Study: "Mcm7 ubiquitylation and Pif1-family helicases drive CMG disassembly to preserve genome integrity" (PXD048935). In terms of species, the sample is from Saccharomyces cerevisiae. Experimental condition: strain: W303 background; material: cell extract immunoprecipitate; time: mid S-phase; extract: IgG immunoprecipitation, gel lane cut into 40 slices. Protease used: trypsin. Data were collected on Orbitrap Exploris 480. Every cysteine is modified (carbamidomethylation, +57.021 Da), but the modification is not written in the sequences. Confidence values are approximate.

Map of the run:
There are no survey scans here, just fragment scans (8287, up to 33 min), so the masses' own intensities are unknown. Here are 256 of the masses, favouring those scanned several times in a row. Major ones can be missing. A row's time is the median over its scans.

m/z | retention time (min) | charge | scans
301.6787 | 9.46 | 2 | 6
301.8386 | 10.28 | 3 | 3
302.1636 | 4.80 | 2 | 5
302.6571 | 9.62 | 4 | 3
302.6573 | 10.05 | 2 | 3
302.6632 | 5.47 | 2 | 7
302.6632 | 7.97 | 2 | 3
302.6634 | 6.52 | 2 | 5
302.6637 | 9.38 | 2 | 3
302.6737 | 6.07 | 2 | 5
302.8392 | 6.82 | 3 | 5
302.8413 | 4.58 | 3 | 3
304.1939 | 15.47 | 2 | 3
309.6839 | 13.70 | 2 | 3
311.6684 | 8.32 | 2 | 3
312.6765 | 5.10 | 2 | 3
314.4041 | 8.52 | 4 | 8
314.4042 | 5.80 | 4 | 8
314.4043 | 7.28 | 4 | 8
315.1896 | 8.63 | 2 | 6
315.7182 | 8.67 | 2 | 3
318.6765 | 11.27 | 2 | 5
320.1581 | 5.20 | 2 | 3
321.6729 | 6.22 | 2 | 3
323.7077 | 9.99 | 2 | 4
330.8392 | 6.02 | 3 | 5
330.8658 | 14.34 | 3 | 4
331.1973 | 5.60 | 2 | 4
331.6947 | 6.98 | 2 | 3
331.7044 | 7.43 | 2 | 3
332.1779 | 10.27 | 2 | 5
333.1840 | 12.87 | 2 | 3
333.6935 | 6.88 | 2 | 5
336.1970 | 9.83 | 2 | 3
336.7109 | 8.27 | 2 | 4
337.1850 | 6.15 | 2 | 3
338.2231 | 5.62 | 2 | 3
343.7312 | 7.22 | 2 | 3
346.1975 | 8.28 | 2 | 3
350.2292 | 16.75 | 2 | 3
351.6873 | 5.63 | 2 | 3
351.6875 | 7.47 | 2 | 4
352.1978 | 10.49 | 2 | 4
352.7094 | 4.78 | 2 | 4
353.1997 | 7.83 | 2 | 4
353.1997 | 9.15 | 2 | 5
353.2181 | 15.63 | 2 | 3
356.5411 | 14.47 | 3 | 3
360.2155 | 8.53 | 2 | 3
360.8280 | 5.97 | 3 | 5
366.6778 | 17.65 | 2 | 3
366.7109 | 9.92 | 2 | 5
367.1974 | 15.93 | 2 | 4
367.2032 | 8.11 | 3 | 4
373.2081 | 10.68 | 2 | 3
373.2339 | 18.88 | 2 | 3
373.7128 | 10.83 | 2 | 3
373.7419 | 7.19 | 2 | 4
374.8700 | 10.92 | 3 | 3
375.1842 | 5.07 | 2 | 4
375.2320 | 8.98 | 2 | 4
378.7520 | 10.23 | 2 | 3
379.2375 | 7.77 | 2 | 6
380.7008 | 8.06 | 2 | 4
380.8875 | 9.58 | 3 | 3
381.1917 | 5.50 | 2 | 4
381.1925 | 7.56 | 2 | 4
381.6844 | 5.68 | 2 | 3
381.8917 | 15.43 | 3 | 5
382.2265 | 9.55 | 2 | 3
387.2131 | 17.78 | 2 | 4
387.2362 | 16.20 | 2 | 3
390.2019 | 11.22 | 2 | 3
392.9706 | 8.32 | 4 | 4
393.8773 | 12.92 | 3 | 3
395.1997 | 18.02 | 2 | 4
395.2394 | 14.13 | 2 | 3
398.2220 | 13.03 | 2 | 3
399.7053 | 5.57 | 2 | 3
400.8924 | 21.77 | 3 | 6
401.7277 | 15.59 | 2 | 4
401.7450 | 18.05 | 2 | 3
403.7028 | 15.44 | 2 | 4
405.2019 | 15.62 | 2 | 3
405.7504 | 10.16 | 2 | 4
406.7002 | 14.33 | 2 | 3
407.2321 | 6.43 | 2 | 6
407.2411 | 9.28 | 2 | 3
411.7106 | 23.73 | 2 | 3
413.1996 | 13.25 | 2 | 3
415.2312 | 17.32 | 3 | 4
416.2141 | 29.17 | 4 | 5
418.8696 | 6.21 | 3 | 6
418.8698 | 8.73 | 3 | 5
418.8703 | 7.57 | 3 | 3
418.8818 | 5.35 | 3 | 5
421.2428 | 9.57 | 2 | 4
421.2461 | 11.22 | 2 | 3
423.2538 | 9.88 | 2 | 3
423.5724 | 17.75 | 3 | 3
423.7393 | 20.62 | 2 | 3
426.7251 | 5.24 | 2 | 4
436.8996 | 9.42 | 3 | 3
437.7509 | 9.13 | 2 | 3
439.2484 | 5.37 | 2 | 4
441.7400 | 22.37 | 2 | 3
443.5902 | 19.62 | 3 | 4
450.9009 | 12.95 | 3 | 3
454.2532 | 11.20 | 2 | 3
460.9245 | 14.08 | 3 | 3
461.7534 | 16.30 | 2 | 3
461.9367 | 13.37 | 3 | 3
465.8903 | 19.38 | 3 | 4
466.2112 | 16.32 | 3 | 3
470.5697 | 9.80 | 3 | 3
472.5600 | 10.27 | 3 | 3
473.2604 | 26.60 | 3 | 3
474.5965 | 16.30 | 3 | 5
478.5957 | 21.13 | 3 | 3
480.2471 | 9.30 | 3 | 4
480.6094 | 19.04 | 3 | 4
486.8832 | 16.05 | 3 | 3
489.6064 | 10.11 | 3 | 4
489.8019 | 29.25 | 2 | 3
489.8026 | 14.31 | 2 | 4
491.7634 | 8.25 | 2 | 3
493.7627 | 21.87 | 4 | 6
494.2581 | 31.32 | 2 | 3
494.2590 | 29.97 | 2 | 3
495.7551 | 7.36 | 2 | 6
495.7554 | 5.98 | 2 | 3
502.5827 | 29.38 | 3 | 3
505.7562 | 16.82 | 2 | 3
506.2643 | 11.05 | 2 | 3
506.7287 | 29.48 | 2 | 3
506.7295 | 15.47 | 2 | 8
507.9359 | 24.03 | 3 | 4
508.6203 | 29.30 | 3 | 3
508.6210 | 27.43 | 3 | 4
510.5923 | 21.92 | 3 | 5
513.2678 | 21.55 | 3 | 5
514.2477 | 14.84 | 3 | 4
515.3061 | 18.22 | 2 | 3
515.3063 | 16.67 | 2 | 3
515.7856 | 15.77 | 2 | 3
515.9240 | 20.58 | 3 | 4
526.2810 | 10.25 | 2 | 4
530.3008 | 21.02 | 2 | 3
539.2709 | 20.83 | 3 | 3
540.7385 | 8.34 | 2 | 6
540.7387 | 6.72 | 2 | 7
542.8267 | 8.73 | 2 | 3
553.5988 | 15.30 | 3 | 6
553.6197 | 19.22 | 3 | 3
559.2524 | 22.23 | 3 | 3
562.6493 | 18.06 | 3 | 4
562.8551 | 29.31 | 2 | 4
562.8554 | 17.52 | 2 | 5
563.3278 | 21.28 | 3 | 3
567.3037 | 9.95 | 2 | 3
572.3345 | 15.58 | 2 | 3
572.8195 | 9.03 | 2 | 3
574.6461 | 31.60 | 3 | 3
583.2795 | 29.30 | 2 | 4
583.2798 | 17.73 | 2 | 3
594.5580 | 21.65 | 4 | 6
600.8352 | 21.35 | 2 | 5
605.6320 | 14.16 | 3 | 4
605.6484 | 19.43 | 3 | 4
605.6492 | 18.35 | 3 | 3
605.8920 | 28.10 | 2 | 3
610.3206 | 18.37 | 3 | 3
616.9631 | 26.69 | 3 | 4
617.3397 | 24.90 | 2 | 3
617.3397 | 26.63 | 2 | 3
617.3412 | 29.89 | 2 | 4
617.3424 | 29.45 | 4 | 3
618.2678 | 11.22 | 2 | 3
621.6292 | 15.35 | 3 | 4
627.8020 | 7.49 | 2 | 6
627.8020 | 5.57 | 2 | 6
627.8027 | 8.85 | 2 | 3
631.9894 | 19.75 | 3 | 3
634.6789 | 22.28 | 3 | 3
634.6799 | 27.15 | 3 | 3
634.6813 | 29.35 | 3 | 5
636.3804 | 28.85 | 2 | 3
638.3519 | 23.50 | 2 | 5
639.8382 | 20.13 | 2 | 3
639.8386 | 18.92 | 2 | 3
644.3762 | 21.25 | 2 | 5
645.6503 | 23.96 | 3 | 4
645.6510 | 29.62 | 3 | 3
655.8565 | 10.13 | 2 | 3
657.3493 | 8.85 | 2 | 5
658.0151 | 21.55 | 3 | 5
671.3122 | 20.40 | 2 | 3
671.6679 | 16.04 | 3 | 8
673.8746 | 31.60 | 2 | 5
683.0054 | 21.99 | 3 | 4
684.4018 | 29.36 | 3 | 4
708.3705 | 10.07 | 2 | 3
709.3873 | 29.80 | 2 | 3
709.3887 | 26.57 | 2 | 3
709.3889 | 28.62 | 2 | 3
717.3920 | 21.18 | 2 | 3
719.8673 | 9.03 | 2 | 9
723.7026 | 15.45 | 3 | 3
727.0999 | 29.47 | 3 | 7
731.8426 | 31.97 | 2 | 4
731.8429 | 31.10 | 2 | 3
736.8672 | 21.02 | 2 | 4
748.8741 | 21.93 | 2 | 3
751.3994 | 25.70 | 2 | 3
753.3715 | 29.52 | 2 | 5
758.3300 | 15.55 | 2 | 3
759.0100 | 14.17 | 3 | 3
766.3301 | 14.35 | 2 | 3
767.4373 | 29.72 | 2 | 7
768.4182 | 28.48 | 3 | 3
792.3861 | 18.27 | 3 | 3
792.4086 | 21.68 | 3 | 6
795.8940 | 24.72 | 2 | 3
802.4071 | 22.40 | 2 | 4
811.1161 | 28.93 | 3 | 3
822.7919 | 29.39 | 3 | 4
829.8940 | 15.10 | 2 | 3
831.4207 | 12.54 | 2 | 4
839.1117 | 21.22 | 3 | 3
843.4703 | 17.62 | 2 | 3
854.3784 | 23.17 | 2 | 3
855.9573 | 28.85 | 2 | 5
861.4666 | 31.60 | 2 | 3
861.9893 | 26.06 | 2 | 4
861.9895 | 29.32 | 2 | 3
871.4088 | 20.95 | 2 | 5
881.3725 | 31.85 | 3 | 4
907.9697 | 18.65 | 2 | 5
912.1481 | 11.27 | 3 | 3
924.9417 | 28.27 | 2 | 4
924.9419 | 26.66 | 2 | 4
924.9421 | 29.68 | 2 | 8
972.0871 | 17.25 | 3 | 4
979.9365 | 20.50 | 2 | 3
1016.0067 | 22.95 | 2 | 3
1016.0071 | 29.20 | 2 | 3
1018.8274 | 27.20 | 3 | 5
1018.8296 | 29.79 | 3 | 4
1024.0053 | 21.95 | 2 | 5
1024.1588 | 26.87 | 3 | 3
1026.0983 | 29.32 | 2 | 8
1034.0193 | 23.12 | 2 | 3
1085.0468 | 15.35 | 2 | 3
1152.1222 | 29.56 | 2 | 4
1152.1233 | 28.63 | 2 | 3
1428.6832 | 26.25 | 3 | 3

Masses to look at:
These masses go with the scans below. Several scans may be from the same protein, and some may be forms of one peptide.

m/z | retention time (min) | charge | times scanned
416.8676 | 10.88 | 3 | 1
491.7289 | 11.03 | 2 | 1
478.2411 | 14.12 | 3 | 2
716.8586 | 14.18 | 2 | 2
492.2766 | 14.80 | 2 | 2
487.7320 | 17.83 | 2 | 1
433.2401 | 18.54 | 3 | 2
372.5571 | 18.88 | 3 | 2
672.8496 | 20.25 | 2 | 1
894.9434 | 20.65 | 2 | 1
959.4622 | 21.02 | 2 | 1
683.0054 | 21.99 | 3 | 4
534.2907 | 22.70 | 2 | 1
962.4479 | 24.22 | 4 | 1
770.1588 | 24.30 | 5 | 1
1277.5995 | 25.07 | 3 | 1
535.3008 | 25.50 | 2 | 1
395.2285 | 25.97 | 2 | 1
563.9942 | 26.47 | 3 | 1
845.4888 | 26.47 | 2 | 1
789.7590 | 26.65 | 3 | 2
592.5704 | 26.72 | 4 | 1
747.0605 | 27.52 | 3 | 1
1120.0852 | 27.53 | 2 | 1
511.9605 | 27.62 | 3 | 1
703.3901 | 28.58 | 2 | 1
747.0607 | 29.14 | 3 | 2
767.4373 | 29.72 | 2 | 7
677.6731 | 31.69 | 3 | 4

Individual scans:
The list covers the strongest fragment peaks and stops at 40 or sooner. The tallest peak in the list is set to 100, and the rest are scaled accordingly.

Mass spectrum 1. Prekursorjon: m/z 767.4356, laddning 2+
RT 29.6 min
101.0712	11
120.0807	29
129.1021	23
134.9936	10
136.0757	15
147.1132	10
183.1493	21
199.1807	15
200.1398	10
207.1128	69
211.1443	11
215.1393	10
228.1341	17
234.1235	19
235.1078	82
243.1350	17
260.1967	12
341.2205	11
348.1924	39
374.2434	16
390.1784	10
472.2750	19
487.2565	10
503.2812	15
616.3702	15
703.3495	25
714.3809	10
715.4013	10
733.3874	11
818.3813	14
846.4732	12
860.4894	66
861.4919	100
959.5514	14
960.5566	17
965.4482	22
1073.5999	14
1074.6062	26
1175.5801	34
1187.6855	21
Identified fragments: 235.11 [b2] | 207.11 [a2] | 860.49 [y7] | 348.19 [b3] | 120.08 [F immonium] | 129.10 [y1-H2O] | 228.13 [internal IN] | 960.56 [y8 isotope] | 243.14 [internal LE] | 374.24 [y3] | 616.37 [y5] | 503.28 [y4] | 1073.60 [y9] | 959.55 [y8] | 260.20 [y2] | 341.22 [internal IIN] | 147.11 [y1] | 715.40 [y12-NH3++] | 200.14 [internal IN-CO] | 215.14 [internal LE-CO] | 714.38 [internal PFLENL] | 487.26 [internal PFLE]
Rank 1: SFIINVPFLENLK (confident)
Protein: Protein DIA2 (DIA2, Q08496)

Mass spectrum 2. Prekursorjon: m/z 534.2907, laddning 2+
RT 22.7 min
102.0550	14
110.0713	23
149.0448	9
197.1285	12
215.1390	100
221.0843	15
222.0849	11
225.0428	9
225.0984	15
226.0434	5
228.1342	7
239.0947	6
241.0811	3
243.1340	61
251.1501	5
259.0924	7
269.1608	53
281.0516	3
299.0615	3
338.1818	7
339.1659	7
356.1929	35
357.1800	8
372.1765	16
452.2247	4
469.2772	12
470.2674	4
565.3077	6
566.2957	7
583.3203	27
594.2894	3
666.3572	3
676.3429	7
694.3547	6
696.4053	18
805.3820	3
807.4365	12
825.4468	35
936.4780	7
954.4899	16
Identified fragments: 215.14 [a2] | 243.13 [b2] | 269.16 [y2] | 356.19 [y3] | 825.45 [y7] | 583.32 [y5] | 110.07 [H immonium] | 696.41 [y6] | 954.49 [y8] | 372.18 [b3] | 225.10 [internal SH] | 102.06 [E immonium] | 807.44 [y7-H2O] | 469.28 [y4] | 357.18 [internal EIN] | 259.09 [internal EE] | 228.13 [internal IN] | 339.17 [internal EIN-H2O] | 338.18 [y3-H2O] | 936.48 [b8] | 566.30 [y5-NH3] | 565.31 [y5-H2O] | 251.15 [y2-H2O] | 452.22 [internal NLSH] | 241.08 [internal EE-H2O]
Rank 1: LEEINLSHL (confident)
Protein: Protein DIA2 (DIA2, Q08496)

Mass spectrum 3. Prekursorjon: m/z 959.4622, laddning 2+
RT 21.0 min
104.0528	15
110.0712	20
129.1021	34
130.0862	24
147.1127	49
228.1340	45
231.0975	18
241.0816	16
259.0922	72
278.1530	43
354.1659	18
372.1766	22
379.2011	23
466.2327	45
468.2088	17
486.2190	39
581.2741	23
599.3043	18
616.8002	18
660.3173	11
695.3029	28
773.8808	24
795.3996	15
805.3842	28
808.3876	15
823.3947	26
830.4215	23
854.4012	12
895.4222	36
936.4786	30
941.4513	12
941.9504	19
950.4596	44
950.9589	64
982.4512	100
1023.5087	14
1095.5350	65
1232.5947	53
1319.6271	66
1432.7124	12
Identified fragments: 982.45 [y9] | 259.09 [b2] | 1319.63 [y12] | 1095.54 [y10] | 950.96 [p-NH3++] | 1232.59 [y11] | 147.11 [y1] | 228.13 [internal IN] | 466.23 [y4] | 950.46 [p-H2O++] | 278.15 [y2] | 486.22 [b4] | 895.42 [y8] | 129.10 [y1-H2O] | 936.48 [b8] | 695.30 [y6] | 805.38 [b7-H2O] | 823.39 [b7] | 130.09 [y1-NH3] | 773.88 [y14++] | 379.20 [y3] | 830.42 [y15++] | 372.18 [b3] | 110.07 [H immonium] | 599.30 [b5] | 616.80 [y11++] | 354.17 [b3-H2O] | 231.10 [a2] | 468.21 [b4-H2O] | 241.08 [b2-H2O] | 808.39 [y7] | 795.40 [a7] | 104.05 [M immonium] | 1023.51 [b9] | 1432.71 [y13] | 660.32 [y12++]
Rank 1: EEINLSHLSSLNDSTMK (confident)
Protein: Protein DIA2 (DIA2, Q08496)

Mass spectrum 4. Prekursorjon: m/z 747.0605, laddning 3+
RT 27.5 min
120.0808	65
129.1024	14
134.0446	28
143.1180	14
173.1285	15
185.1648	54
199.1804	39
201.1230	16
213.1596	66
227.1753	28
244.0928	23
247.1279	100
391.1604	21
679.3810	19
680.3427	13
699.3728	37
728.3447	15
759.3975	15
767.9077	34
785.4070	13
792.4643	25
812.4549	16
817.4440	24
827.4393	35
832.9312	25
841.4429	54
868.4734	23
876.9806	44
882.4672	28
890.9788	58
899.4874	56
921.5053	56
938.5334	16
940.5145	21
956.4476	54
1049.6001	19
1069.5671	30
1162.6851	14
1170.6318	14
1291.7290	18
Identified fragments: 120.08 [F immonium] | 899.49 [y7] | 956.45 [b8] | 699.37 [y5] | 882.47 [y7-NH3] | 391.16 [internal NFE] | 812.45 [y6] | 201.12 [a2] | 129.10 [y1-H2O] | 1170.63 [y10] | 680.34 [b6]
Rank 1: LDISHNFEITGISIYEFLK (fairly confident)
Protein: Protein DIA2 (DIA2, Q08496)

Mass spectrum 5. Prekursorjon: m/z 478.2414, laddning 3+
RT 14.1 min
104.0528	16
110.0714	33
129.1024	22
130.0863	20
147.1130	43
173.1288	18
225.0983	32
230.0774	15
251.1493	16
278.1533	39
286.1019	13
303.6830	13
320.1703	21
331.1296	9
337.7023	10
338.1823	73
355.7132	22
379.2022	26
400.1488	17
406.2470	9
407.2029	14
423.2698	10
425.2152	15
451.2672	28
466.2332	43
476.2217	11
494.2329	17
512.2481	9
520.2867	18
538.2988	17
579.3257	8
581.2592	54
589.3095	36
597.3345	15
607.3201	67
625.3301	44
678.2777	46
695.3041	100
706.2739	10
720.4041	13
Relative to scan 3, the neutral mass is about 485.21 Da lighter. Recurring here: that scan's y1, y2, y3, y4 and y6. Shifted by that mass: that scan's b7 to 338.18 (b3 here), b8 to 451.27 (b4 here), b9 to 538.30 (b5 here).
Identified fragments: 695.30 [y6] | 338.18 [b3] | 607.32 [b6-H2O] | 581.26 [y5] | 678.28 [y6-NH3] | 625.33 [b6] | 147.11 [y1] | 466.23 [y4] | 278.15 [y2] | 110.07 [H immonium] | 225.10 [internal SH] | 451.27 [b4] | 379.20 [y3] | 129.10 [y1-H2O] | 320.17 [b3-H2O] | 130.09 [y1-NH3] | 520.29 [b5-H2O] | 173.13 [a2] | 538.30 [b5] | 251.15 [internal HL] | 104.05 [M immonium] | 425.22 [internal SHLS] | 230.08 [internal ND] | 597.33 [a6] | 720.40 [b7-H2O] | 423.27 [a4]
Rank 1: LSHLSSLNDSTMK (confident)
Protein: Protein DIA2 (DIA2, Q08496)

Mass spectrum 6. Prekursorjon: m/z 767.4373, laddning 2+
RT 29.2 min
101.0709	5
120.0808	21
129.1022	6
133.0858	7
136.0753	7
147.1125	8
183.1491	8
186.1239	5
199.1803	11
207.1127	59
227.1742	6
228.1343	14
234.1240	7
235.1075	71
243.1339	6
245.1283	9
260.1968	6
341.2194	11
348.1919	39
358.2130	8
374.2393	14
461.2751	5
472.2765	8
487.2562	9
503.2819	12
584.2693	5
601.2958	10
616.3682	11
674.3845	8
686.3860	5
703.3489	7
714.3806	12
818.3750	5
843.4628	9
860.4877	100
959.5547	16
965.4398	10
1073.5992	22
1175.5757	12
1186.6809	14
Same precursor as scan 1 and at about the same time. Recurring here: scan 1's y1, y2, y3, y4, y5, y7, y8 and y9.
Identified fragments: 860.49 [y7] | 235.11 [b2] | 207.11 [a2] | 348.19 [b3] | 1073.60 [y9] | 120.08 [F immonium] | 959.55 [y8] | 1186.68 [y10] | 374.24 [y3] | 228.13 [internal IN] | 503.28 [y4] | 714.38 [internal PFLENL] | 341.22 [internal IIN] | 199.18 [internal II-CO] | 616.37 [y5] | 601.30 [internal PFLEN] | 487.26 [internal PFLE] | 245.13 [internal PF] | 843.46 [y7-NH3] | 358.21 [internal PFL] | 674.38 [b6] | 147.11 [y1] | 243.13 [internal LE] | 260.20 [y2] | 129.10 [y1-H2O] | 227.17 [internal II] | 461.28 [b4]
Rank 1: SFIINVPFLENLK (confident)
Protein: Protein DIA2 (DIA2, Q08496)

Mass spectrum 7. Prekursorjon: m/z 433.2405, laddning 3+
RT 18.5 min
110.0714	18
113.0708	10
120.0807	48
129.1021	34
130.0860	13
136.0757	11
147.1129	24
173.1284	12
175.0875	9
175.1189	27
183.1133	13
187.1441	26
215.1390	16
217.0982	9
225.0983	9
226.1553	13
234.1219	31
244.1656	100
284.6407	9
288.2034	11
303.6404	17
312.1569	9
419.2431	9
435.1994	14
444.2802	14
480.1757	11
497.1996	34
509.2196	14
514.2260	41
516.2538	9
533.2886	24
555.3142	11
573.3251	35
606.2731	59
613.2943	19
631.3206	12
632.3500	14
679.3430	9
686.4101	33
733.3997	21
Identified fragments: 175.12 [y1] | 533.29 [y4] | 733.40 [y6] | 110.07 [H immonium] | 632.35 [y5] | 435.20 [b4-NH3] | 288.20 [y2] | 419.24 [y3] | 516.25 [y4-NH3]
Rank 1: QVSHITVNMIR (confident)
Protein: Protein DIA2 (DIA2, Q08496)

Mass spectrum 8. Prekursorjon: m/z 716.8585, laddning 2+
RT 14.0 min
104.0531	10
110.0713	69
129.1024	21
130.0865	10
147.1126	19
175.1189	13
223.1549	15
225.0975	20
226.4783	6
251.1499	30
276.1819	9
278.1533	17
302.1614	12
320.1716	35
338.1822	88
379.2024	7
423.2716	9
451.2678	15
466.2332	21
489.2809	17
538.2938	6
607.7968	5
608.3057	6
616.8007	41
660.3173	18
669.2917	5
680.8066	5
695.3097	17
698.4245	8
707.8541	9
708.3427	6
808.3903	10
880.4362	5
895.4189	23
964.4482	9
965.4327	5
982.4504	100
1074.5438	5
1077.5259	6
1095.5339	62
Same neutral mass as scan 5, at another charge and at about the same time. Shared peaks include that scan's b3, b4, b5, y1, y2, y3, y4 and y6.
Identified fragments: 982.45 [y9] | 338.18 [b3] | 110.07 [H immonium] | 1095.53 [y10] | 616.80 [y11++] | 320.17 [b3-H2O] | 251.15 [internal HL] | 895.42 [y8] | 129.10 [y1-H2O] | 466.23 [y4] | 225.10 [internal SH] | 147.11 [y1] | 660.32 [y12++] | 278.15 [y2] | 695.31 [y6] | 451.27 [b4] | 223.15 [internal HL-CO] | 130.09 [y1-NH3] | 104.05 [M immonium] | 808.39 [y7] | 964.45 [y9-H2O] | 423.27 [a4] | 707.85 [p-H2O++] | 379.20 [y3] | 1077.53 [y10-H2O] | 538.29 [b5] | 708.34 [p-NH3++] | 607.80 [y11-H2O++] | 965.43 [y9-NH3]
Rank 1: LSHLSSLNDSTMK (confident)
Protein: Protein DIA2 (DIA2, Q08496)

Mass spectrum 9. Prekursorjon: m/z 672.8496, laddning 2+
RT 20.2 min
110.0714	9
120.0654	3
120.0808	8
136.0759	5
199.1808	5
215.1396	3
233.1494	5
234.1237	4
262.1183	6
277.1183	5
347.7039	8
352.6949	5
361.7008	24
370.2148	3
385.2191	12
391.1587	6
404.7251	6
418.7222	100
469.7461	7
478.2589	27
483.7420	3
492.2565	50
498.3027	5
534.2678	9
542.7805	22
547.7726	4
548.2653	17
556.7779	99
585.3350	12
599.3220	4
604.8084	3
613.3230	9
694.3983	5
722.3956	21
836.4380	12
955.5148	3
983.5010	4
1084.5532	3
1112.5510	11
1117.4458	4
Identified fragments: 418.72 [b7++] | 556.78 [b9++] | 492.26 [b8++] | 361.70 [b6++] | 722.40 [b6] | 548.27 [b9-NH3++] | 385.22 [b3] | 585.34 [b5] | 836.44 [b7] | 1112.55 [b9] | 110.07 [H immonium] | 613.32 [b10++] | 120.08 [F immonium] | 262.12 [internal NF] | 391.16 [internal NFE] | 498.30 [b4] | 277.12 [internal FE] | 694.40 [a6] | 233.15 [y2] | 352.69 [b6-H2O++] | 547.77 [b9-H2O++] | 234.12 [internal NF-CO] | 983.50 [b8] | 955.51 [a8] | 215.14 [y2-H2O] | 1084.55 [a9] | 483.74 [b8-NH3++] | 120.07 [y1] | 604.81 [b10-NH3++]
Rank 1: RLDISHNFEIT (confident)
Protein: Protein DIA2 (DIA2, Q08496)

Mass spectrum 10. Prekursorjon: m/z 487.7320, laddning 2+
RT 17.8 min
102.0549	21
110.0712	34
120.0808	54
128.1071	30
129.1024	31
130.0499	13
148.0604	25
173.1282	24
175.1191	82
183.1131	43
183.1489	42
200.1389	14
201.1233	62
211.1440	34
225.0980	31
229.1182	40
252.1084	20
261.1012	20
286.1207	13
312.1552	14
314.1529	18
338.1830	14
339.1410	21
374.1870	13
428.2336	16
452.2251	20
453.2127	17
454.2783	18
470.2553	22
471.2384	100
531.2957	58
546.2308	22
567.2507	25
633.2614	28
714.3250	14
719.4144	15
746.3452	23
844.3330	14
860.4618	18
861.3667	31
Identified fragments: 201.12 [a2] | 120.08 [F immonium] | 229.12 [b2] | 110.07 [H immonium] | 861.37 [y7] | 633.26 [y5] | 148.06 [y1] | 746.35 [y6] | 546.23 [y4] | 339.14 [internal SHN] | 102.05 [E immonium] | 452.23 [internal ISHN] | 338.18 [internal ISH] | 130.05 [y1-H2O]
Rank 1: LDISHNFE (confident)
Protein: Protein DIA2 (DIA2, Q08496)

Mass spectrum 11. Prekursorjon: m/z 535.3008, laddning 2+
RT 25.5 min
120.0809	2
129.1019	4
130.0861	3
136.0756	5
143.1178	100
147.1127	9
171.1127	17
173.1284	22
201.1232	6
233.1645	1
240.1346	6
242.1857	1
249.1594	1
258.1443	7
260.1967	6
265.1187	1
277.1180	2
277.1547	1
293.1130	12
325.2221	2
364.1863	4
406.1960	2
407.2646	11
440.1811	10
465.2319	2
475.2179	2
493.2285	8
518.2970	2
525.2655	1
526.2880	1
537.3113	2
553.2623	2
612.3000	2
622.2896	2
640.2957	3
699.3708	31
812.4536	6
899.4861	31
Against scan 4, the neutral mass is about 1169.57 Da lighter. Recurring here: that scan's y5, y6 and y7.
Identified fragments: 143.12 [a2] | 899.49 [y7] | 699.37 [y5] | 173.13 [internal IS-CO] | 171.11 [b2] | 293.11 [internal YE] | 407.26 [y3] | 440.18 [internal YEF] | 147.11 [y1] | 493.23 [internal SIYE] | 258.14 [b3] | 260.20 [y2] | 201.12 [internal IS] | 812.45 [y6] | 240.13 [b3-H2O] | 136.08 [Y immonium] | 129.10 [y1-H2O] | 364.19 [internal SIY] | 130.09 [y1-NH3] | 406.20 [internal IYE] | 553.26 [internal IYEF] | 518.30 [y4-H2O] | 277.12 [internal EF] | 120.08 [F immonium] | 265.12 [internal YE-CO] | 277.15 [internal IY] | 242.19 [y2-H2O] | 249.16 [internal IY-CO]
Rank 1: GISIYEFLK (confident)
Protein: Protein DIA2 (DIA2, Q08496)

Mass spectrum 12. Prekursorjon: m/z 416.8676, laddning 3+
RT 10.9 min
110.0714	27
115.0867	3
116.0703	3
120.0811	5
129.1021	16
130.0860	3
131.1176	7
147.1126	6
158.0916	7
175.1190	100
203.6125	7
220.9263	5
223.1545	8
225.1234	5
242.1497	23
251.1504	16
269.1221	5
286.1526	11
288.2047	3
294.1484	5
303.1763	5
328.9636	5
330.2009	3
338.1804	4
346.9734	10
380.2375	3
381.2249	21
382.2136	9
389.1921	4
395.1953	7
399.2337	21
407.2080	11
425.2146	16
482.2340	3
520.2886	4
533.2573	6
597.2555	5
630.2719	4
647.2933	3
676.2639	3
Identified fragments: 110.07 [H immonium] | 129.10 [y1-H2O] | 251.15 [b2] | 425.21 [b4] | 407.21 [b4-H2O] | 223.15 [a2] | 395.20 [y3] | 147.11 [y1] | 533.26 [y5-CH4SO] | 597.26 [y5] | 294.15 [y2] | 520.29 [b5-H2O] | 338.18 [b3] | 130.09 [y1-NH3]
Rank 1: HLSSLNDSTM(+15.99)K (confident)
Protein: Protein DIA2 (DIA2, Q08496)

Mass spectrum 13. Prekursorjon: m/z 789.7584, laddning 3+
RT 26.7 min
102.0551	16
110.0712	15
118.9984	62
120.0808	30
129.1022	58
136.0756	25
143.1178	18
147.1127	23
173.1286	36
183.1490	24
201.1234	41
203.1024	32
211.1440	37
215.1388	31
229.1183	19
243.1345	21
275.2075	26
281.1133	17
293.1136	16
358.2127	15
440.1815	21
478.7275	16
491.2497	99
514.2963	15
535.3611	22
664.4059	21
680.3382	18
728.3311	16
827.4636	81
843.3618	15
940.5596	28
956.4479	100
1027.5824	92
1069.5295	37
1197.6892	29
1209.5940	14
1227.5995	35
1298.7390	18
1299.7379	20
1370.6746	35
Relative to scan 4, this peptide measures about 128.09 Da heavier. Shared peaks include that scan's b6 and b8. Shifted by that mass: that scan's y5 to 827.46 (y6 here), y6 to 940.56 (y7 here), y7 to 1027.58 (y8 here), y10 to 1298.74 (y11 here).
Identified fragments: 956.45 [b8] | 491.25 [internal FEIT] | 1027.58 [y8] | 827.46 [y6] | 129.10 [y1-H2O] | 201.12 [a2] | 1069.53 [b9] | 1227.60 [b11] | 215.14 [internal IT] | 120.08 [F immonium] | 1197.69 [y10] | 940.56 [y7] | 275.21 [y2] | 136.08 [Y immonium] | 147.11 [y1] | 535.36 [y4] | 664.41 [y5] | 440.18 [internal YEF] | 243.13 [internal EI] | 1299.74 [y11 isotope] | 229.12 [b2] | 680.34 [b6] | 1298.74 [y11] | 478.73 [b8++] | 293.11 [internal YE] | 102.06 [E immonium] | 110.07 [H immonium] | 514.30 [y8++] | 1209.59 [b11-H2O]
Rank 1: LDISHNFEITGISIYEFLKK (confident)
Protein: Protein DIA2 (DIA2, Q08496)

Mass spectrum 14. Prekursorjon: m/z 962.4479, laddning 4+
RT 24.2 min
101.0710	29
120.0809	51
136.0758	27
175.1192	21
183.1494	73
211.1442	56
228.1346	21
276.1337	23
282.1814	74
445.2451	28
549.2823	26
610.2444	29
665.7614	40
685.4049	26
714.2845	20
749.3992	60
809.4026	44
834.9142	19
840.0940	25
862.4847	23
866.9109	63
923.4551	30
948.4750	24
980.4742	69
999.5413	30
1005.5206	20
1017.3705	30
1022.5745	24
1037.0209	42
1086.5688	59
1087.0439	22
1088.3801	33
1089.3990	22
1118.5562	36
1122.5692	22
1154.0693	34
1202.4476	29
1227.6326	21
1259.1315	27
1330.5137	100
Identified fragments: 1330.51 [b12] | 282.18 [internal PLA] | 183.15 [internal PL-CO] | 980.47 [y17++] | 866.91 [y15++] | 749.40 [y6] | 1086.57 [y9] | 211.14 [internal PL] | 120.08 [F immonium] | 809.40 [y14++] | 1037.02 [y18++] | 665.76 [b12++] | 1118.56 [y19++] | 1154.07 [y20++] | 999.54 [y8] | 923.46 [y16++] | 1017.37 [b8] | 101.07 [Q immonium] | 1202.45 [b11] | 445.25 [internal PLAY] | 1259.13 [y22++] | 136.08 [Y immonium] | 549.28 [y4] | 685.40 [y6-CH4SO] | 1022.57 [y9-CH4SO] | 948.48 [y17-CH4SO++] | 862.48 [y7] | 276.13 [b2] | 175.12 [y1] | 228.13 [internal LN] | 714.28 [b13++] | 834.91 [y15-CH4SO++]
Rank 1: FQMDHDNEAGGQPLAYLNIDGCSQVSHITVNM(+15.99)IR (confident)
Protein: Protein DIA2 (DIA2, Q08496)

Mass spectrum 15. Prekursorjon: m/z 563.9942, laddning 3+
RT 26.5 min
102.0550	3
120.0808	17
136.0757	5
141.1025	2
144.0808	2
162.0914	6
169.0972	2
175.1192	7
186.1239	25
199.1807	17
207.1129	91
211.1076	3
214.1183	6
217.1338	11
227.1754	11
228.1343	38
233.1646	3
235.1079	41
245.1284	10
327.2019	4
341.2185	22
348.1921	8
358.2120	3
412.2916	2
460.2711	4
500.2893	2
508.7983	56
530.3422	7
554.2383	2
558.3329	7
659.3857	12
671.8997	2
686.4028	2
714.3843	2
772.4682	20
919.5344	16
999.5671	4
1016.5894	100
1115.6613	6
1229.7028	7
Against scan 6, the neutral mass is about 156.10 Da heavier. Recurring here: scan 6's b2 and b3. Moved by the same mass: scan 6's y3 to 530.34 (y4 here), y4 to 659.39 (y5 here), y5 to 772.47 (y6 here), y7 to 1016.59 (y8 here), y8 to 1115.66 (y9 here).
Identified fragments: 1016.59 [y8] | 207.11 [a2] | 508.80 [y8++] | 235.11 [b2] | 228.13 [internal IN] | 186.12 [internal NV-CO] | 341.22 [internal IIN] | 772.47 [y6] | 199.18 [internal II-CO] | 120.08 [F immonium] | 919.53 [y7] | 659.39 [y5] | 227.18 [internal II] | 217.13 [internal PF-CO] | 245.13 [internal PF] | 348.19 [b3] | 530.34 [y4] | 175.12 [y1] | 1229.70 [y10] | 558.33 [y9++] | 214.12 [internal NV] | 1115.66 [y9] | 327.20 [internal INV] | 460.27 [y7++] | 999.57 [y8-NH3] | 102.06 [E immonium] | 358.21 [internal PFL] | 671.90 [y11++] | 714.38 [internal PFLENL] | 500.29 [y8-NH3++]
Rank 1: SFIINVPFLENLKR (confident)
Protein: Protein DIA2 (DIA2, Q08496)

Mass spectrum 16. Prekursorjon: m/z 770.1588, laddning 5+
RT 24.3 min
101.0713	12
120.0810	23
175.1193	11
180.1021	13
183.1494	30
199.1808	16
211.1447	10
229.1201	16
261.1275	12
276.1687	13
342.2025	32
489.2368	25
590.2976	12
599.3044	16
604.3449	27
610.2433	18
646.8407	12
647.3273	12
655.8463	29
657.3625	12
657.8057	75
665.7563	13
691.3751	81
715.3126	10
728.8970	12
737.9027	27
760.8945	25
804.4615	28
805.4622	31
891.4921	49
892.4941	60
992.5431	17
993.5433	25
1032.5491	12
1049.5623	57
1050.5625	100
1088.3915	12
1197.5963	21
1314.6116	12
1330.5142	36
Same neutral mass as scan 14, at another charge and at about the same time. Shared peaks include scan 14's b12, b12++ and y1.
Identified fragments: 1330.51 [b12] | 120.08 [F immonium] | 665.76 [b12++] | 1088.39 [b9] | 657.36 [y11++] | 101.07 [Q immonium] | 175.12 [y1]
Rank 1: FQMDHDNEAGGQPLAYLNIDGCSQVSHITVNM(+15.99)IR (tentative)
Protein: Protein DIA2 (DIA2, Q08496), if the peptide is right
Probable second peptide in the scan: LDLM(+15.99)GTSISGSALTR, charge 2, m/z 769.40; its peaks: 229.12 [b2] | 276.17 [y2] | 342.20 [b3] | 489.24 [b4] | 604.34 [y6] | 691.38 [y7] | 804.46 [y8] | 891.49 [y9] | 992.54 [y10] | 1049.56 [y11]

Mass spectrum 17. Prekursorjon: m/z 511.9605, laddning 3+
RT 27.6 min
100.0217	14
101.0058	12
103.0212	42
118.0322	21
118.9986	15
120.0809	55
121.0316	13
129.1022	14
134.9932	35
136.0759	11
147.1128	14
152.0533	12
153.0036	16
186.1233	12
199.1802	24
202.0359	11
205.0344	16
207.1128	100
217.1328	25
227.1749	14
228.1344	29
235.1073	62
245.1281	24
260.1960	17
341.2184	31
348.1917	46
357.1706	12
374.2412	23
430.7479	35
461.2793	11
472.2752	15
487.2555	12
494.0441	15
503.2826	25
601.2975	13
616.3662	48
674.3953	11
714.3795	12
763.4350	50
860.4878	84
Same neutral mass as scan 6, in a different charge state, but 2 min earlier. Shared peaks include scan 6's b3, b4, y1, y2, y3, y4, y5 and y7.
Identified fragments: 207.11 [a2] | 860.49 [y7] | 235.11 [b2] | 120.08 [F immonium] | 763.44 [y6] | 616.37 [y5] | 348.19 [b3] | 430.75 [y7++] | 341.22 [internal IIN] | 228.13 [internal IN] | 217.13 [internal PF-CO] | 503.28 [y4] | 199.18 [internal II-CO] | 245.13 [internal PF] | 374.24 [y3] | 260.20 [y2] | 147.11 [y1] | 227.17 [internal II] | 129.10 [y1-H2O] | 601.30 [internal PFLEN] | 714.38 [internal PFLENL] | 487.26 [internal PFLE] | 461.28 [b4]
Rank 1: SFIINVPFLENLK (confident)
Protein: Protein DIA2 (DIA2, Q08496)

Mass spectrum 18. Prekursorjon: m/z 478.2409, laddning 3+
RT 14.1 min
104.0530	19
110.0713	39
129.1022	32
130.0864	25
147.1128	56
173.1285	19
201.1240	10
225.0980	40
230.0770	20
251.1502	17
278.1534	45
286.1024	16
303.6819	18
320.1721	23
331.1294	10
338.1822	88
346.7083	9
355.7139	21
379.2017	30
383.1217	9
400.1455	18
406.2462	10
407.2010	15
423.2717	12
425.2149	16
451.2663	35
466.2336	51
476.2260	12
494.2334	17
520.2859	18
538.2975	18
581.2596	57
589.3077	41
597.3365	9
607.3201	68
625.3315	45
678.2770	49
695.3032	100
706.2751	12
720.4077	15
Same precursor as scan 5 and at about the same time. The peaks in common include scan 5's b5, b6, y1, y2, y3, y4, y5 and y6.
Identified fragments: 695.30 [y6] | 338.18 [b3] | 607.32 [b6-H2O] | 581.26 [y5] | 147.11 [y1] | 466.23 [y4] | 678.28 [y6-NH3] | 625.33 [b6] | 278.15 [y2] | 225.10 [internal SH] | 110.07 [H immonium] | 451.27 [b4] | 129.10 [y1-H2O] | 379.20 [y3] | 130.09 [y1-NH3] | 320.17 [b3-H2O] | 230.08 [internal ND] | 104.05 [M immonium] | 173.13 [a2] | 520.29 [b5-H2O] | 538.30 [b5] | 251.15 [internal HL] | 425.21 [internal SHLS] | 720.41 [b7-H2O] | 423.27 [a4] | 201.12 [b2] | 597.34 [a6]
Rank 1: LSHLSSLNDSTMK (confident)
Protein: Protein DIA2 (DIA2, Q08496)

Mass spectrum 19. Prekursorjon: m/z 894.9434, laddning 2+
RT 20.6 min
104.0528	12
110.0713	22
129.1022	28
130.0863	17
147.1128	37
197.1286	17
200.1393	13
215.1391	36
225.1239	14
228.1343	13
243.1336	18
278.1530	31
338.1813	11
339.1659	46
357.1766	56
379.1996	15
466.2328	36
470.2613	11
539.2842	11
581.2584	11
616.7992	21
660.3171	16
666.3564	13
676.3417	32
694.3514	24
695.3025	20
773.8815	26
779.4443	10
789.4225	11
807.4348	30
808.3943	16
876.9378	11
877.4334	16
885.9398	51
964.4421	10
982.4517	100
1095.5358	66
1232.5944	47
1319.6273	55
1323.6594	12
Compared with scan 3, this peptide measures about 129.04 Da lighter. Recurring here: scan 3's y7, y9, y10, y11, y11++, y12, y12++ and y14++. Moved by the same mass: scan 3's b3 to 243.13 (b2 here), b4 to 357.18 (b3 here), b5 to 470.26 (b4 here), b7 to 694.35 (b6 here), b8 to 807.43 (b7 here).
Identified fragments: 982.45 [y9] | 1095.54 [y10] | 357.18 [b3] | 1319.63 [y12] | 885.94 [p-H2O++] | 1232.59 [y11] | 339.17 [b3-H2O] | 147.11 [y1] | 215.14 [a2] | 466.23 [y4] | 676.34 [b6-H2O] | 278.15 [y2] | 807.43 [b7] | 129.10 [y1-H2O] | 773.88 [y14++] | 694.35 [b6] | 110.07 [H immonium] | 616.80 [y11++] | 695.30 [y6] | 243.13 [b2] | 130.09 [y1-NH3] | 877.43 [b8-NH3] | 808.39 [y7] | 660.32 [y12++] | 379.20 [y3] | 225.12 [b2-H2O] | 228.13 [internal IN] | 200.14 [internal IN-CO] | 666.36 [a6] | 1323.66 [b12] | 104.05 [M immonium] | 338.18 [internal LSH] | 789.42 [b7-H2O] | 539.28 [b5-H2O] | 470.26 [b4] | 581.26 [y5] | 964.44 [y9-H2O] | 779.44 [a7]
Rank 1: EINLSHLSSLNDSTMK (confident)
Protein: Protein DIA2 (DIA2, Q08496)

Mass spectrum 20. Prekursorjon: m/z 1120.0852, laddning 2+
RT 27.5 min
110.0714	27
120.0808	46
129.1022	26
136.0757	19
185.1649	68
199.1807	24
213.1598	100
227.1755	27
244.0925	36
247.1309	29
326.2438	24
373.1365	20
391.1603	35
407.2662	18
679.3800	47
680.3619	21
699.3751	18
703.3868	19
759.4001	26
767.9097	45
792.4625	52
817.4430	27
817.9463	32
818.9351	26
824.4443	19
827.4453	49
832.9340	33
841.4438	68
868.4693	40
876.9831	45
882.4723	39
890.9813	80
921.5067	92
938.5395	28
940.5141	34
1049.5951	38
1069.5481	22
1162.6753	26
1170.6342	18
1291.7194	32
Relative to scan 13, this peptide measures about 128.10 Da lighter. Shared peaks include scan 13's b9. Moved by the same mass: scan 13's y4 to 407.27 (y3 here), y6 to 699.38 (y5 here), y11 to 1170.63 (y10 here).
Identified fragments: 120.08 [F immonium] | 882.47 [y7-NH3] | 110.07 [H immonium] | 129.10 [y1-H2O] | 1069.55 [b9] | 136.08 [Y immonium] | 699.38 [y5] | 407.27 [y3] | 1170.63 [y10]
Rank 1: LDISHNFEITGISIYEFLK (tentative)
Protein: Protein DIA2 (DIA2, Q08496), if the peptide is right

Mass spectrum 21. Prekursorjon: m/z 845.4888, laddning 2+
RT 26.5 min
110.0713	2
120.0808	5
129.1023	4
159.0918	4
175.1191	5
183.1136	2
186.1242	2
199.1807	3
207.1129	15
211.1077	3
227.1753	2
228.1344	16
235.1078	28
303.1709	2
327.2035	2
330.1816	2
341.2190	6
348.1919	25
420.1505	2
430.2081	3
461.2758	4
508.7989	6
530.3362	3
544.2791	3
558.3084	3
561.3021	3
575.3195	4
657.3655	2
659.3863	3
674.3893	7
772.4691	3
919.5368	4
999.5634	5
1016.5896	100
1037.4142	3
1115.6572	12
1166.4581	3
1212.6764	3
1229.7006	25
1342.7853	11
The same neutral mass as scan 15, in a different charge state and at about the same time. The peaks in common include that scan's y4, y5, y6, y7, y8, y8++, y9 and y10.
Identified fragments: 1016.59 [y8] | 235.11 [b2] | 1229.70 [y10] | 348.19 [b3] | 228.13 [internal IN] | 207.11 [a2] | 1115.66 [y9] | 1342.79 [y11] | 674.39 [b6] | 341.22 [internal IIN] | 508.80 [y8++] | 120.08 [F immonium] | 999.56 [y8-NH3] | 175.12 [y1] | 461.28 [b4] | 919.54 [y7] | 575.32 [b5] | 1212.68 [y10-NH3] | 199.18 [internal II-CO] | 530.34 [y4] | 659.39 [y5] | 772.47 [y6] | 657.37 [b6-NH3] | 327.20 [internal INV] | 227.18 [internal II] | 330.18 [b3-H2O]
Rank 1: SFIINVPFLENLKR (confident)
Protein: Protein DIA2 (DIA2, Q08496)

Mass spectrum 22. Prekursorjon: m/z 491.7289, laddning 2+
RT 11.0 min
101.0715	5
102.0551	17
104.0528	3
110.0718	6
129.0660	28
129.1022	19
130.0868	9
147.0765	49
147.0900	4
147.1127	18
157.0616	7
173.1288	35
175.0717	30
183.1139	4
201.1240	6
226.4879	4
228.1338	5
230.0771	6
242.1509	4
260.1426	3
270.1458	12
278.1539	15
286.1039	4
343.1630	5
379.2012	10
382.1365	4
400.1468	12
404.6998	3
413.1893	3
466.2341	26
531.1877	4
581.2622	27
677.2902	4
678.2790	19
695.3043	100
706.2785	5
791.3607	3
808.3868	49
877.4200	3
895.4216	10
Compared with scan 18, this peptide measures about 450.26 Da lighter. Recurring here: that scan's y1, y2, y3, y4, y5 and y6. Shifted by that mass: scan 18's b6 to 175.07 (b2 here).
Identified fragments: 695.30 [y6] | 808.39 [y7] | 147.08 [a2] | 173.13 [internal SL-CO] | 175.07 [b2] | 581.26 [y5] | 466.23 [y4] | 129.10 [y1-H2O] | 678.28 [y6-NH3] | 147.11 [y1] | 278.15 [y2] | 270.15 [b3-H2O] | 379.20 [y3] | 895.42 [y8] | 130.09 [y1-NH3] | 157.06 [b2-H2O] | 201.12 [internal SL] | 230.08 [internal ND] | 343.16 [internal LND] | 228.13 [internal LN] | 677.29 [y6-H2O] | 183.11 [internal SL-H2O] | 791.36 [y7-NH3] | 260.14 [y2-H2O] | 104.05 [M immonium] | 404.70 [y7++]
Rank 1: SSLNDSTMK (confident)
Protein: Protein DIA2 (DIA2, Q08496)

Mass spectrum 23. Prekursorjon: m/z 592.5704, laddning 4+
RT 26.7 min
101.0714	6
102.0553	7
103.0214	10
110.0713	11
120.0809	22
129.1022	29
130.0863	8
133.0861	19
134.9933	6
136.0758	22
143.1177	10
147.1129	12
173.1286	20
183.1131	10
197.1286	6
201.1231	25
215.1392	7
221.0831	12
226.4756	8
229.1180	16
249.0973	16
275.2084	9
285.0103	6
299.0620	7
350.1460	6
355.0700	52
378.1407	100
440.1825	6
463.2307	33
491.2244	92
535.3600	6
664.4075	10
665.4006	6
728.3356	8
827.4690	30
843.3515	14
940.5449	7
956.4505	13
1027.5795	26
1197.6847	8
The same neutral mass as scan 13, at another charge and at about the same time. Recurring here: that scan's y1, y2, y4, y5, y6, y7, y8 and y10.
Identified fragments: 827.47 [y6] | 129.10 [y1-H2O] | 1027.58 [y8] | 201.12 [a2] | 120.08 [F immonium] | 136.08 [Y immonium] | 229.12 [b2] | 956.45 [b8] | 147.11 [y1] | 110.07 [H immonium] | 664.41 [y5] | 275.21 [y2] | 1197.68 [y10] | 130.09 [y1-NH3] | 940.54 [y7] | 102.06 [E immonium] | 440.18 [internal YEF] | 535.36 [y4]
Rank 1: LDISHNFEITGISIYEFLKK (confident)
Protein: Protein DIA2 (DIA2, Q08496)

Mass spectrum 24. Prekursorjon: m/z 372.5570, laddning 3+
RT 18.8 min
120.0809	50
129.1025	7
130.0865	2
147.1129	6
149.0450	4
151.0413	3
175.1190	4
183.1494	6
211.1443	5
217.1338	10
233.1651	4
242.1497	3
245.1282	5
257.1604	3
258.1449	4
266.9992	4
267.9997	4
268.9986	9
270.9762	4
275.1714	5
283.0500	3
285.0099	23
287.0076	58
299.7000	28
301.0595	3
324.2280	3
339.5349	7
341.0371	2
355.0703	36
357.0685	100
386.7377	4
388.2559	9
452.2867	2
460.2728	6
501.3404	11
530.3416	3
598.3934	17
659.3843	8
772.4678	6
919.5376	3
Relative to scan 15, this peptide measures about 574.31 Da lighter. Shared peaks include scan 15's y1, y4, y5, y6, y7 and y7++.
Identified fragments: 120.08 [F immonium] | 659.38 [y5] | 339.53 [y8+++] | 772.47 [y6] | 460.27 [y7++] | 386.74 [y6++] | 175.12 [y1] | 530.34 [y4] | 919.54 [y7] | 257.16 [y4-NH3++]
Rank 1: VPFLENLKR (fairly confident)
Protein: Protein DIA2 (DIA2, Q08496)

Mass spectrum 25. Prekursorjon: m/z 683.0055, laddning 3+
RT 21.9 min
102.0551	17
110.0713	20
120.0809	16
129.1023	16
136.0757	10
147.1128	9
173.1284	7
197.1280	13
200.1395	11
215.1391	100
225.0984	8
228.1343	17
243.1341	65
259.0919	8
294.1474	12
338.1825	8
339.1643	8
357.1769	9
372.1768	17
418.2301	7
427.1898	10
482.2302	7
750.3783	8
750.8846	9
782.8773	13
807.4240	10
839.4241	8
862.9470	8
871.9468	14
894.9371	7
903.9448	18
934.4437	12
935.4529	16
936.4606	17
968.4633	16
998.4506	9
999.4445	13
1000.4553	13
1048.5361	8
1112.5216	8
Relative to scan 2, this peptide measures about 979.43 Da heavier. The peaks in common include that scan's b2, b3 and b8.
Identified fragments: 215.14 [a2] | 243.13 [b2] | 110.07 [H immonium] | 936.46 [b8] | 102.06 [E immonium] | 228.13 [internal IN] | 372.18 [b3] | 129.10 [y1-H2O] | 294.15 [y2] | 934.44 [y9-CH4SO] | 200.14 [internal IN-CO] | 147.11 [y1] | 998.45 [y9] | 357.18 [internal EIN] | 225.10 [internal SH] | 259.09 [internal EE] | 339.16 [internal EIN-H2O] | 338.18 [internal LSH] | 482.23 [y4] | 418.23 [y4-CH4SO]
Rank 1: LEEINLSHLSSLNDSTM(+15.99)K (fairly confident)
Protein: Protein DIA2 (DIA2, Q08496)

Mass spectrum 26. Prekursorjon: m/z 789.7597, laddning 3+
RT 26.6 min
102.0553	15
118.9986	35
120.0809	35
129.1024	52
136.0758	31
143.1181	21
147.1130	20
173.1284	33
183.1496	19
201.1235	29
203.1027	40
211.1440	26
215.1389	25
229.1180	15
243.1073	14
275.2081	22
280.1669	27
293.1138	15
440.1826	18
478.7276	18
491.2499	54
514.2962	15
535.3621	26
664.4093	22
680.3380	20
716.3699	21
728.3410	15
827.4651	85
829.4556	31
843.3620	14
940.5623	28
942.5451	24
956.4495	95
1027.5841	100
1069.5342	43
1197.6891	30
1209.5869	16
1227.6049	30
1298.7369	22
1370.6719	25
The same precursor as scan 13 and at about the same time. Shared peaks include scan 13's y2, y4, y5, y6, y8, y8++, y10 and y11.
Identified fragments: 1027.58 [y8] | 956.45 [b8] | 827.47 [y6] | 491.25 [internal FEIT] | 129.10 [y1-H2O] | 1069.53 [b9] | 120.08 [F immonium] | 136.08 [Y immonium] | 1227.60 [b11] | 1197.69 [y10] | 201.12 [a2] | 535.36 [y4] | 215.14 [internal IT] | 1298.74 [y11] | 664.41 [y5] | 275.21 [y2] | 680.34 [b6] | 147.11 [y1] | 478.73 [b8++] | 440.18 [internal YEF] | 1209.59 [b11-H2O] | 102.06 [E immonium] | 229.12 [b2] | 293.11 [internal YE] | 514.30 [y8++]
Rank 1: LDISHNFEITGISIYEFLKK (confident)
Protein: Protein DIA2 (DIA2, Q08496)

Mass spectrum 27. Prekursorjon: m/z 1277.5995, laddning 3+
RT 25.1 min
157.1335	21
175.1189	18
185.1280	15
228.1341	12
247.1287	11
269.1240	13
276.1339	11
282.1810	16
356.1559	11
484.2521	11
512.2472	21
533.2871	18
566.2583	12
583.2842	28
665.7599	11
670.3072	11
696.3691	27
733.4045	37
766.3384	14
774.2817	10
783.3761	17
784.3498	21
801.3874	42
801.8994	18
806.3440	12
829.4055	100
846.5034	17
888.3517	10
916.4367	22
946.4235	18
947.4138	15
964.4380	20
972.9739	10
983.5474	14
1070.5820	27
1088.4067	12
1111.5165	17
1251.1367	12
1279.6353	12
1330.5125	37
Against scan 14, this peptide measures about 15.99 Da lighter. Shared peaks include scan 14's b2, b12, b12++ and y1. Moved by the same mass, divided by the ion's charge: scan 14's y4 to 533.29, y6 to 733.40, y8 to 983.55, y9 to 1070.58, y22++ to 1251.14.
Identified fragments: 1330.51 [b12] | 733.40 [y6] | 1070.58 [y9] | 175.12 [y1] | 533.29 [y4] | 282.18 [internal PLA] | 983.55 [y8] | 1251.14 [y22++] | 806.34 [b15++] | 1088.41 [b9] | 665.76 [b12++] | 276.13 [b2] | 774.28 [b6]
Rank 1: FQMDHDNEAGGQPLAYLNIDGCSQVSHITVNMIR (fairly confident)
Protein: Protein DIA2 (DIA2, Q08496)

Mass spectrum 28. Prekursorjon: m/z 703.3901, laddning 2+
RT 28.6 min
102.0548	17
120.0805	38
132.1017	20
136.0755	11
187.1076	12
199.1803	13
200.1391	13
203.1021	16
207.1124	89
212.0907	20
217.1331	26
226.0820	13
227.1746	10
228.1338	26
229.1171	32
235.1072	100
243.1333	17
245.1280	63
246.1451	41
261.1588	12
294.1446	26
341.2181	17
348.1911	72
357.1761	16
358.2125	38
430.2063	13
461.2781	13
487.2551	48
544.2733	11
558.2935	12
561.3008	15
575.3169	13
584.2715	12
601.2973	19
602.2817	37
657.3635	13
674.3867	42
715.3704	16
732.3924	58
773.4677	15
Relative to scan 1, the neutral mass is about 128.09 Da lighter. The peaks in common include scan 1's b2 and b3. Moved by the same mass: that scan's y2 to 132.10 (y1 here), y3 to 246.15 (y2 here), y7 to 732.39 (y6 here).
Identified fragments: 235.11 [b2] | 207.11 [a2] | 348.19 [b3] | 245.13 [internal PF] | 732.39 [y6] | 487.26 [internal PFLE] | 674.39 [b6] | 246.15 [y2] | 120.08 [F immonium] | 358.21 [internal PFL] | 229.12 [y2-NH3] | 228.13 [y2-H2O] | 217.13 [internal PF-CO] | 132.10 [y1] | 601.30 [internal PFLEN] | 102.05 [E immonium] | 341.22 [internal IIN] | 243.13 [internal LE] | 715.37 [y6-NH3] | 357.18 [y3-H2O] | 575.32 [b5] | 657.36 [b6-NH3] | 461.28 [b4] | 199.18 [internal II-CO] | 261.16 [internal FI] | 558.29 [b5-NH3] | 227.17 [internal II]
Rank 1: SFIINVPFLENL (confident)
Protein: Protein DIA2 (DIA2, Q08496)

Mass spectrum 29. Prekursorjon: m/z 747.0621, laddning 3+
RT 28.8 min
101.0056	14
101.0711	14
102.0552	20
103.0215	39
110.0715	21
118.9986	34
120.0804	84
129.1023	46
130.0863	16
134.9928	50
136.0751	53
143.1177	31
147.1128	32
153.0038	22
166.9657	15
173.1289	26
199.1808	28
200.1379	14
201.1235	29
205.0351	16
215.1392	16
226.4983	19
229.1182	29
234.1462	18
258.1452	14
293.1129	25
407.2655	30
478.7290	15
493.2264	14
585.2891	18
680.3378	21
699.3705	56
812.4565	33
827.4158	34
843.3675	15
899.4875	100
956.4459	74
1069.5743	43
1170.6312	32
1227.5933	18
Same precursor as scan 4. Shared peaks include scan 4's b6, b8, y5, y6, y7 and y10.
Identified fragments: 899.49 [y7] | 120.08 [F immonium] | 956.45 [b8] | 699.37 [y5] | 136.08 [Y immonium] | 129.10 [y1-H2O] | 812.46 [y6] | 147.11 [y1] | 1170.63 [y10] | 407.27 [y3] | 201.12 [a2] | 229.12 [b2] | 293.11 [internal YE] | 110.07 [H immonium] | 680.34 [b6] | 102.06 [E immonium] | 1227.59 [b11] | 130.09 [y1-NH3] | 215.14 [internal IT] | 478.73 [b8++] | 258.15 [internal GIS] | 493.23 [internal SIYE]
Rank 1: LDISHNFEITGISIYEFLK (confident)
Protein: Protein DIA2 (DIA2, Q08496)

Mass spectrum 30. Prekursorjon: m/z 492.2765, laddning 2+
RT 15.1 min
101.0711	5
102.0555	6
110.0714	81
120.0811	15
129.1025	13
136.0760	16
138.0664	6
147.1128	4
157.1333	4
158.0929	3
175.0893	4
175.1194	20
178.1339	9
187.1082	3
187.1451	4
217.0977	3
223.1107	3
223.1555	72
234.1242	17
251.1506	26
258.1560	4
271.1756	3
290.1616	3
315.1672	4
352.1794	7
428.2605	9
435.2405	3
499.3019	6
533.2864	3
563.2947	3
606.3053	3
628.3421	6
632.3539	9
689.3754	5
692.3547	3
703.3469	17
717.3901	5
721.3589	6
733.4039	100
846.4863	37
Against scan 7, the neutral mass is about 314.16 Da lighter. The peaks in common include that scan's y1, y4, y5 and y6.
Identified fragments: 733.40 [y6] | 110.07 [H immonium] | 223.16 [a2] | 846.49 [y7] | 251.15 [b2] | 175.12 [y1] | 632.35 [y5] | 315.17 [internal TVN] | 533.29 [y4] | 271.18 [y2-NH3] | 158.09 [y1-NH3]
Rank 1: HITVNMIR (confident)
Protein: Protein DIA2 (DIA2, Q08496)

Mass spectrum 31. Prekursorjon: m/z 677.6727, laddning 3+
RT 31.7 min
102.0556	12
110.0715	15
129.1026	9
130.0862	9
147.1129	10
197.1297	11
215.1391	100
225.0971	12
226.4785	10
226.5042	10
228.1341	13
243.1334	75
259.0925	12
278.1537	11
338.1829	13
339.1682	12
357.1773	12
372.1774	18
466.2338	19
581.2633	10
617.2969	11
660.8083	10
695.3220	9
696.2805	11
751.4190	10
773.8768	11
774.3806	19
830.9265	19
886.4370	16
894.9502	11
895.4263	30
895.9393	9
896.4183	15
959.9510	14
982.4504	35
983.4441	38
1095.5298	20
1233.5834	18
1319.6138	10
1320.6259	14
Against scan 25, this peptide measures about 16.00 Da lighter. The peaks in common include scan 25's b2, b3 and y1. Shifted by that mass: scan 25's y2 to 278.15, y4 to 466.23, y9 to 982.45.
Identified fragments: 215.14 [a2] | 243.13 [b2] | 982.45 [y9] | 895.43 [y8] | 1095.53 [y10] | 774.38 [b14-H2O++] | 466.23 [y4] | 372.18 [b3] | 886.44 [y16-NH3++] | 110.07 [H immonium] | 1320.63 [y12 isotope] | 228.13 [internal IN] | 338.18 [internal LSH] | 259.09 [internal EE] | 102.06 [E immonium] | 357.18 [internal EIN] | 225.10 [internal SH] | 339.17 [internal EIN-H2O] | 894.95 [y16++] | 773.88 [y14++] | 278.15 [y2] | 581.26 [y5] | 1319.61 [y12] | 147.11 [y1] | 130.09 [y1-NH3] | 129.10 [y1-H2O]
Rank 1: LEEINLSHLSSLNDSTMK (confident)
Protein: Protein DIA2 (DIA2, Q08496)

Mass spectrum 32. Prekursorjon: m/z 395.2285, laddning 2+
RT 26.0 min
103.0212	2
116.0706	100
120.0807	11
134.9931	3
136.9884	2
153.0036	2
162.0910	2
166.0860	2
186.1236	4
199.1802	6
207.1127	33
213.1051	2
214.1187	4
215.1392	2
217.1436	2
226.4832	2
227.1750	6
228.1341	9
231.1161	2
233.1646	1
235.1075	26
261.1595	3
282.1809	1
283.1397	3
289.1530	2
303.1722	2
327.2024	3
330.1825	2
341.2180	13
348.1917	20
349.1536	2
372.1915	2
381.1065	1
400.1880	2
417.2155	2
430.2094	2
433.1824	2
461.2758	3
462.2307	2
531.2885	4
Compared with scan 28, this peptide measures about 616.32 Da lighter. The peaks in common include that scan's b2, b3 and b4. Shifted by that mass: that scan's y6 to 116.07 (y1 here).
Identified fragments: 116.07 [y1] | 207.11 [a2] | 235.11 [b2] | 348.19 [b3] | 341.22 [internal IIN] | 120.08 [F immonium] | 228.13 [internal IN] | 227.18 [internal II] | 199.18 [internal II-CO] | 186.12 [internal NV-CO] | 214.12 [internal NV] | 327.20 [internal INV] | 461.28 [b4] | 261.16 [internal FI] | 215.14 [y2] | 330.18 [b3-H2O] | 233.16 [internal FI-CO]
Rank 1: SFIINVP (fairly confident)
Protein: Protein DIA2 (DIA2, Q08496)

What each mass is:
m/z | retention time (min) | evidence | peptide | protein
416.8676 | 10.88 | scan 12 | HLSSLNDSTM(+15.99)K | DIA2
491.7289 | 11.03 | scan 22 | SSLNDSTMK | DIA2
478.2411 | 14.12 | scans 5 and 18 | LSHLSSLNDSTMK | DIA2
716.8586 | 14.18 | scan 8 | LSHLSSLNDSTMK | DIA2
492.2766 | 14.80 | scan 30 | HITVNMIR | DIA2
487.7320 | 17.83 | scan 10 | LDISHNFE | DIA2
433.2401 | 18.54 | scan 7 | QVSHITVNMIR | DIA2
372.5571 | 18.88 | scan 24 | VPFLENLKR | DIA2
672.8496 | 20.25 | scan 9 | RLDISHNFEIT | DIA2
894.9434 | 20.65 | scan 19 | EINLSHLSSLNDSTMK | DIA2
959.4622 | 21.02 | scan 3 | EEINLSHLSSLNDSTMK | DIA2
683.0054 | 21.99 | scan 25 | LEEINLSHLSSLNDSTM(+15.99)K | DIA2
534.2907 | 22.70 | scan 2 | LEEINLSHL | DIA2
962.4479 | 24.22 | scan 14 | FQMDHDNEAGGQPLAYLNIDGCSQVSHITVNM(+15.99)IR | DIA2
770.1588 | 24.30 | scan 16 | FQMDHDNEAGGQPLAYLNIDGCSQVSHITVNM(+15.99)IR (uncertain) | DIA2, if the peptide is right
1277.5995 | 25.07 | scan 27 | FQMDHDNEAGGQPLAYLNIDGCSQVSHITVNMIR | DIA2
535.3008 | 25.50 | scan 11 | GISIYEFLK | DIA2
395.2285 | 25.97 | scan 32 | SFIINVP | DIA2
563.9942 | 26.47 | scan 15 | SFIINVPFLENLKR | DIA2
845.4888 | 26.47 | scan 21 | SFIINVPFLENLKR | DIA2
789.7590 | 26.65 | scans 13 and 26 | LDISHNFEITGISIYEFLKK | DIA2
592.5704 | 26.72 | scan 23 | LDISHNFEITGISIYEFLKK | DIA2
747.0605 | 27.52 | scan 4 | LDISHNFEITGISIYEFLK | DIA2
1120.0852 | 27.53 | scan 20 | LDISHNFEITGISIYEFLK (uncertain) | DIA2, if the peptide is right
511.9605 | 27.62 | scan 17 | SFIINVPFLENLK | DIA2
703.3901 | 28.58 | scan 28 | SFIINVPFLENL | DIA2
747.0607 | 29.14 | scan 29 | LDISHNFEITGISIYEFLK | DIA2
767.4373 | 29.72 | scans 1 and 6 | SFIINVPFLENLK | DIA2
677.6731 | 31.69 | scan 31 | LEEINLSHLSSLNDSTMK | DIA2

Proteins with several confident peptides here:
- Scans 1, 2, 3, 4, 5, 6, 7, 8, 9, 10, 11, 12, 13, 14, 15, 17, 18, 19, 21, 22, 23, 24, 25, 26, 27, 28, 29, 30, 31 and 32: 20 peptides of Protein DIA2 (DIA2, Q08496). These scans cover residues 619-704 of its 732 residues. Scans 16 and 20 may belong here too.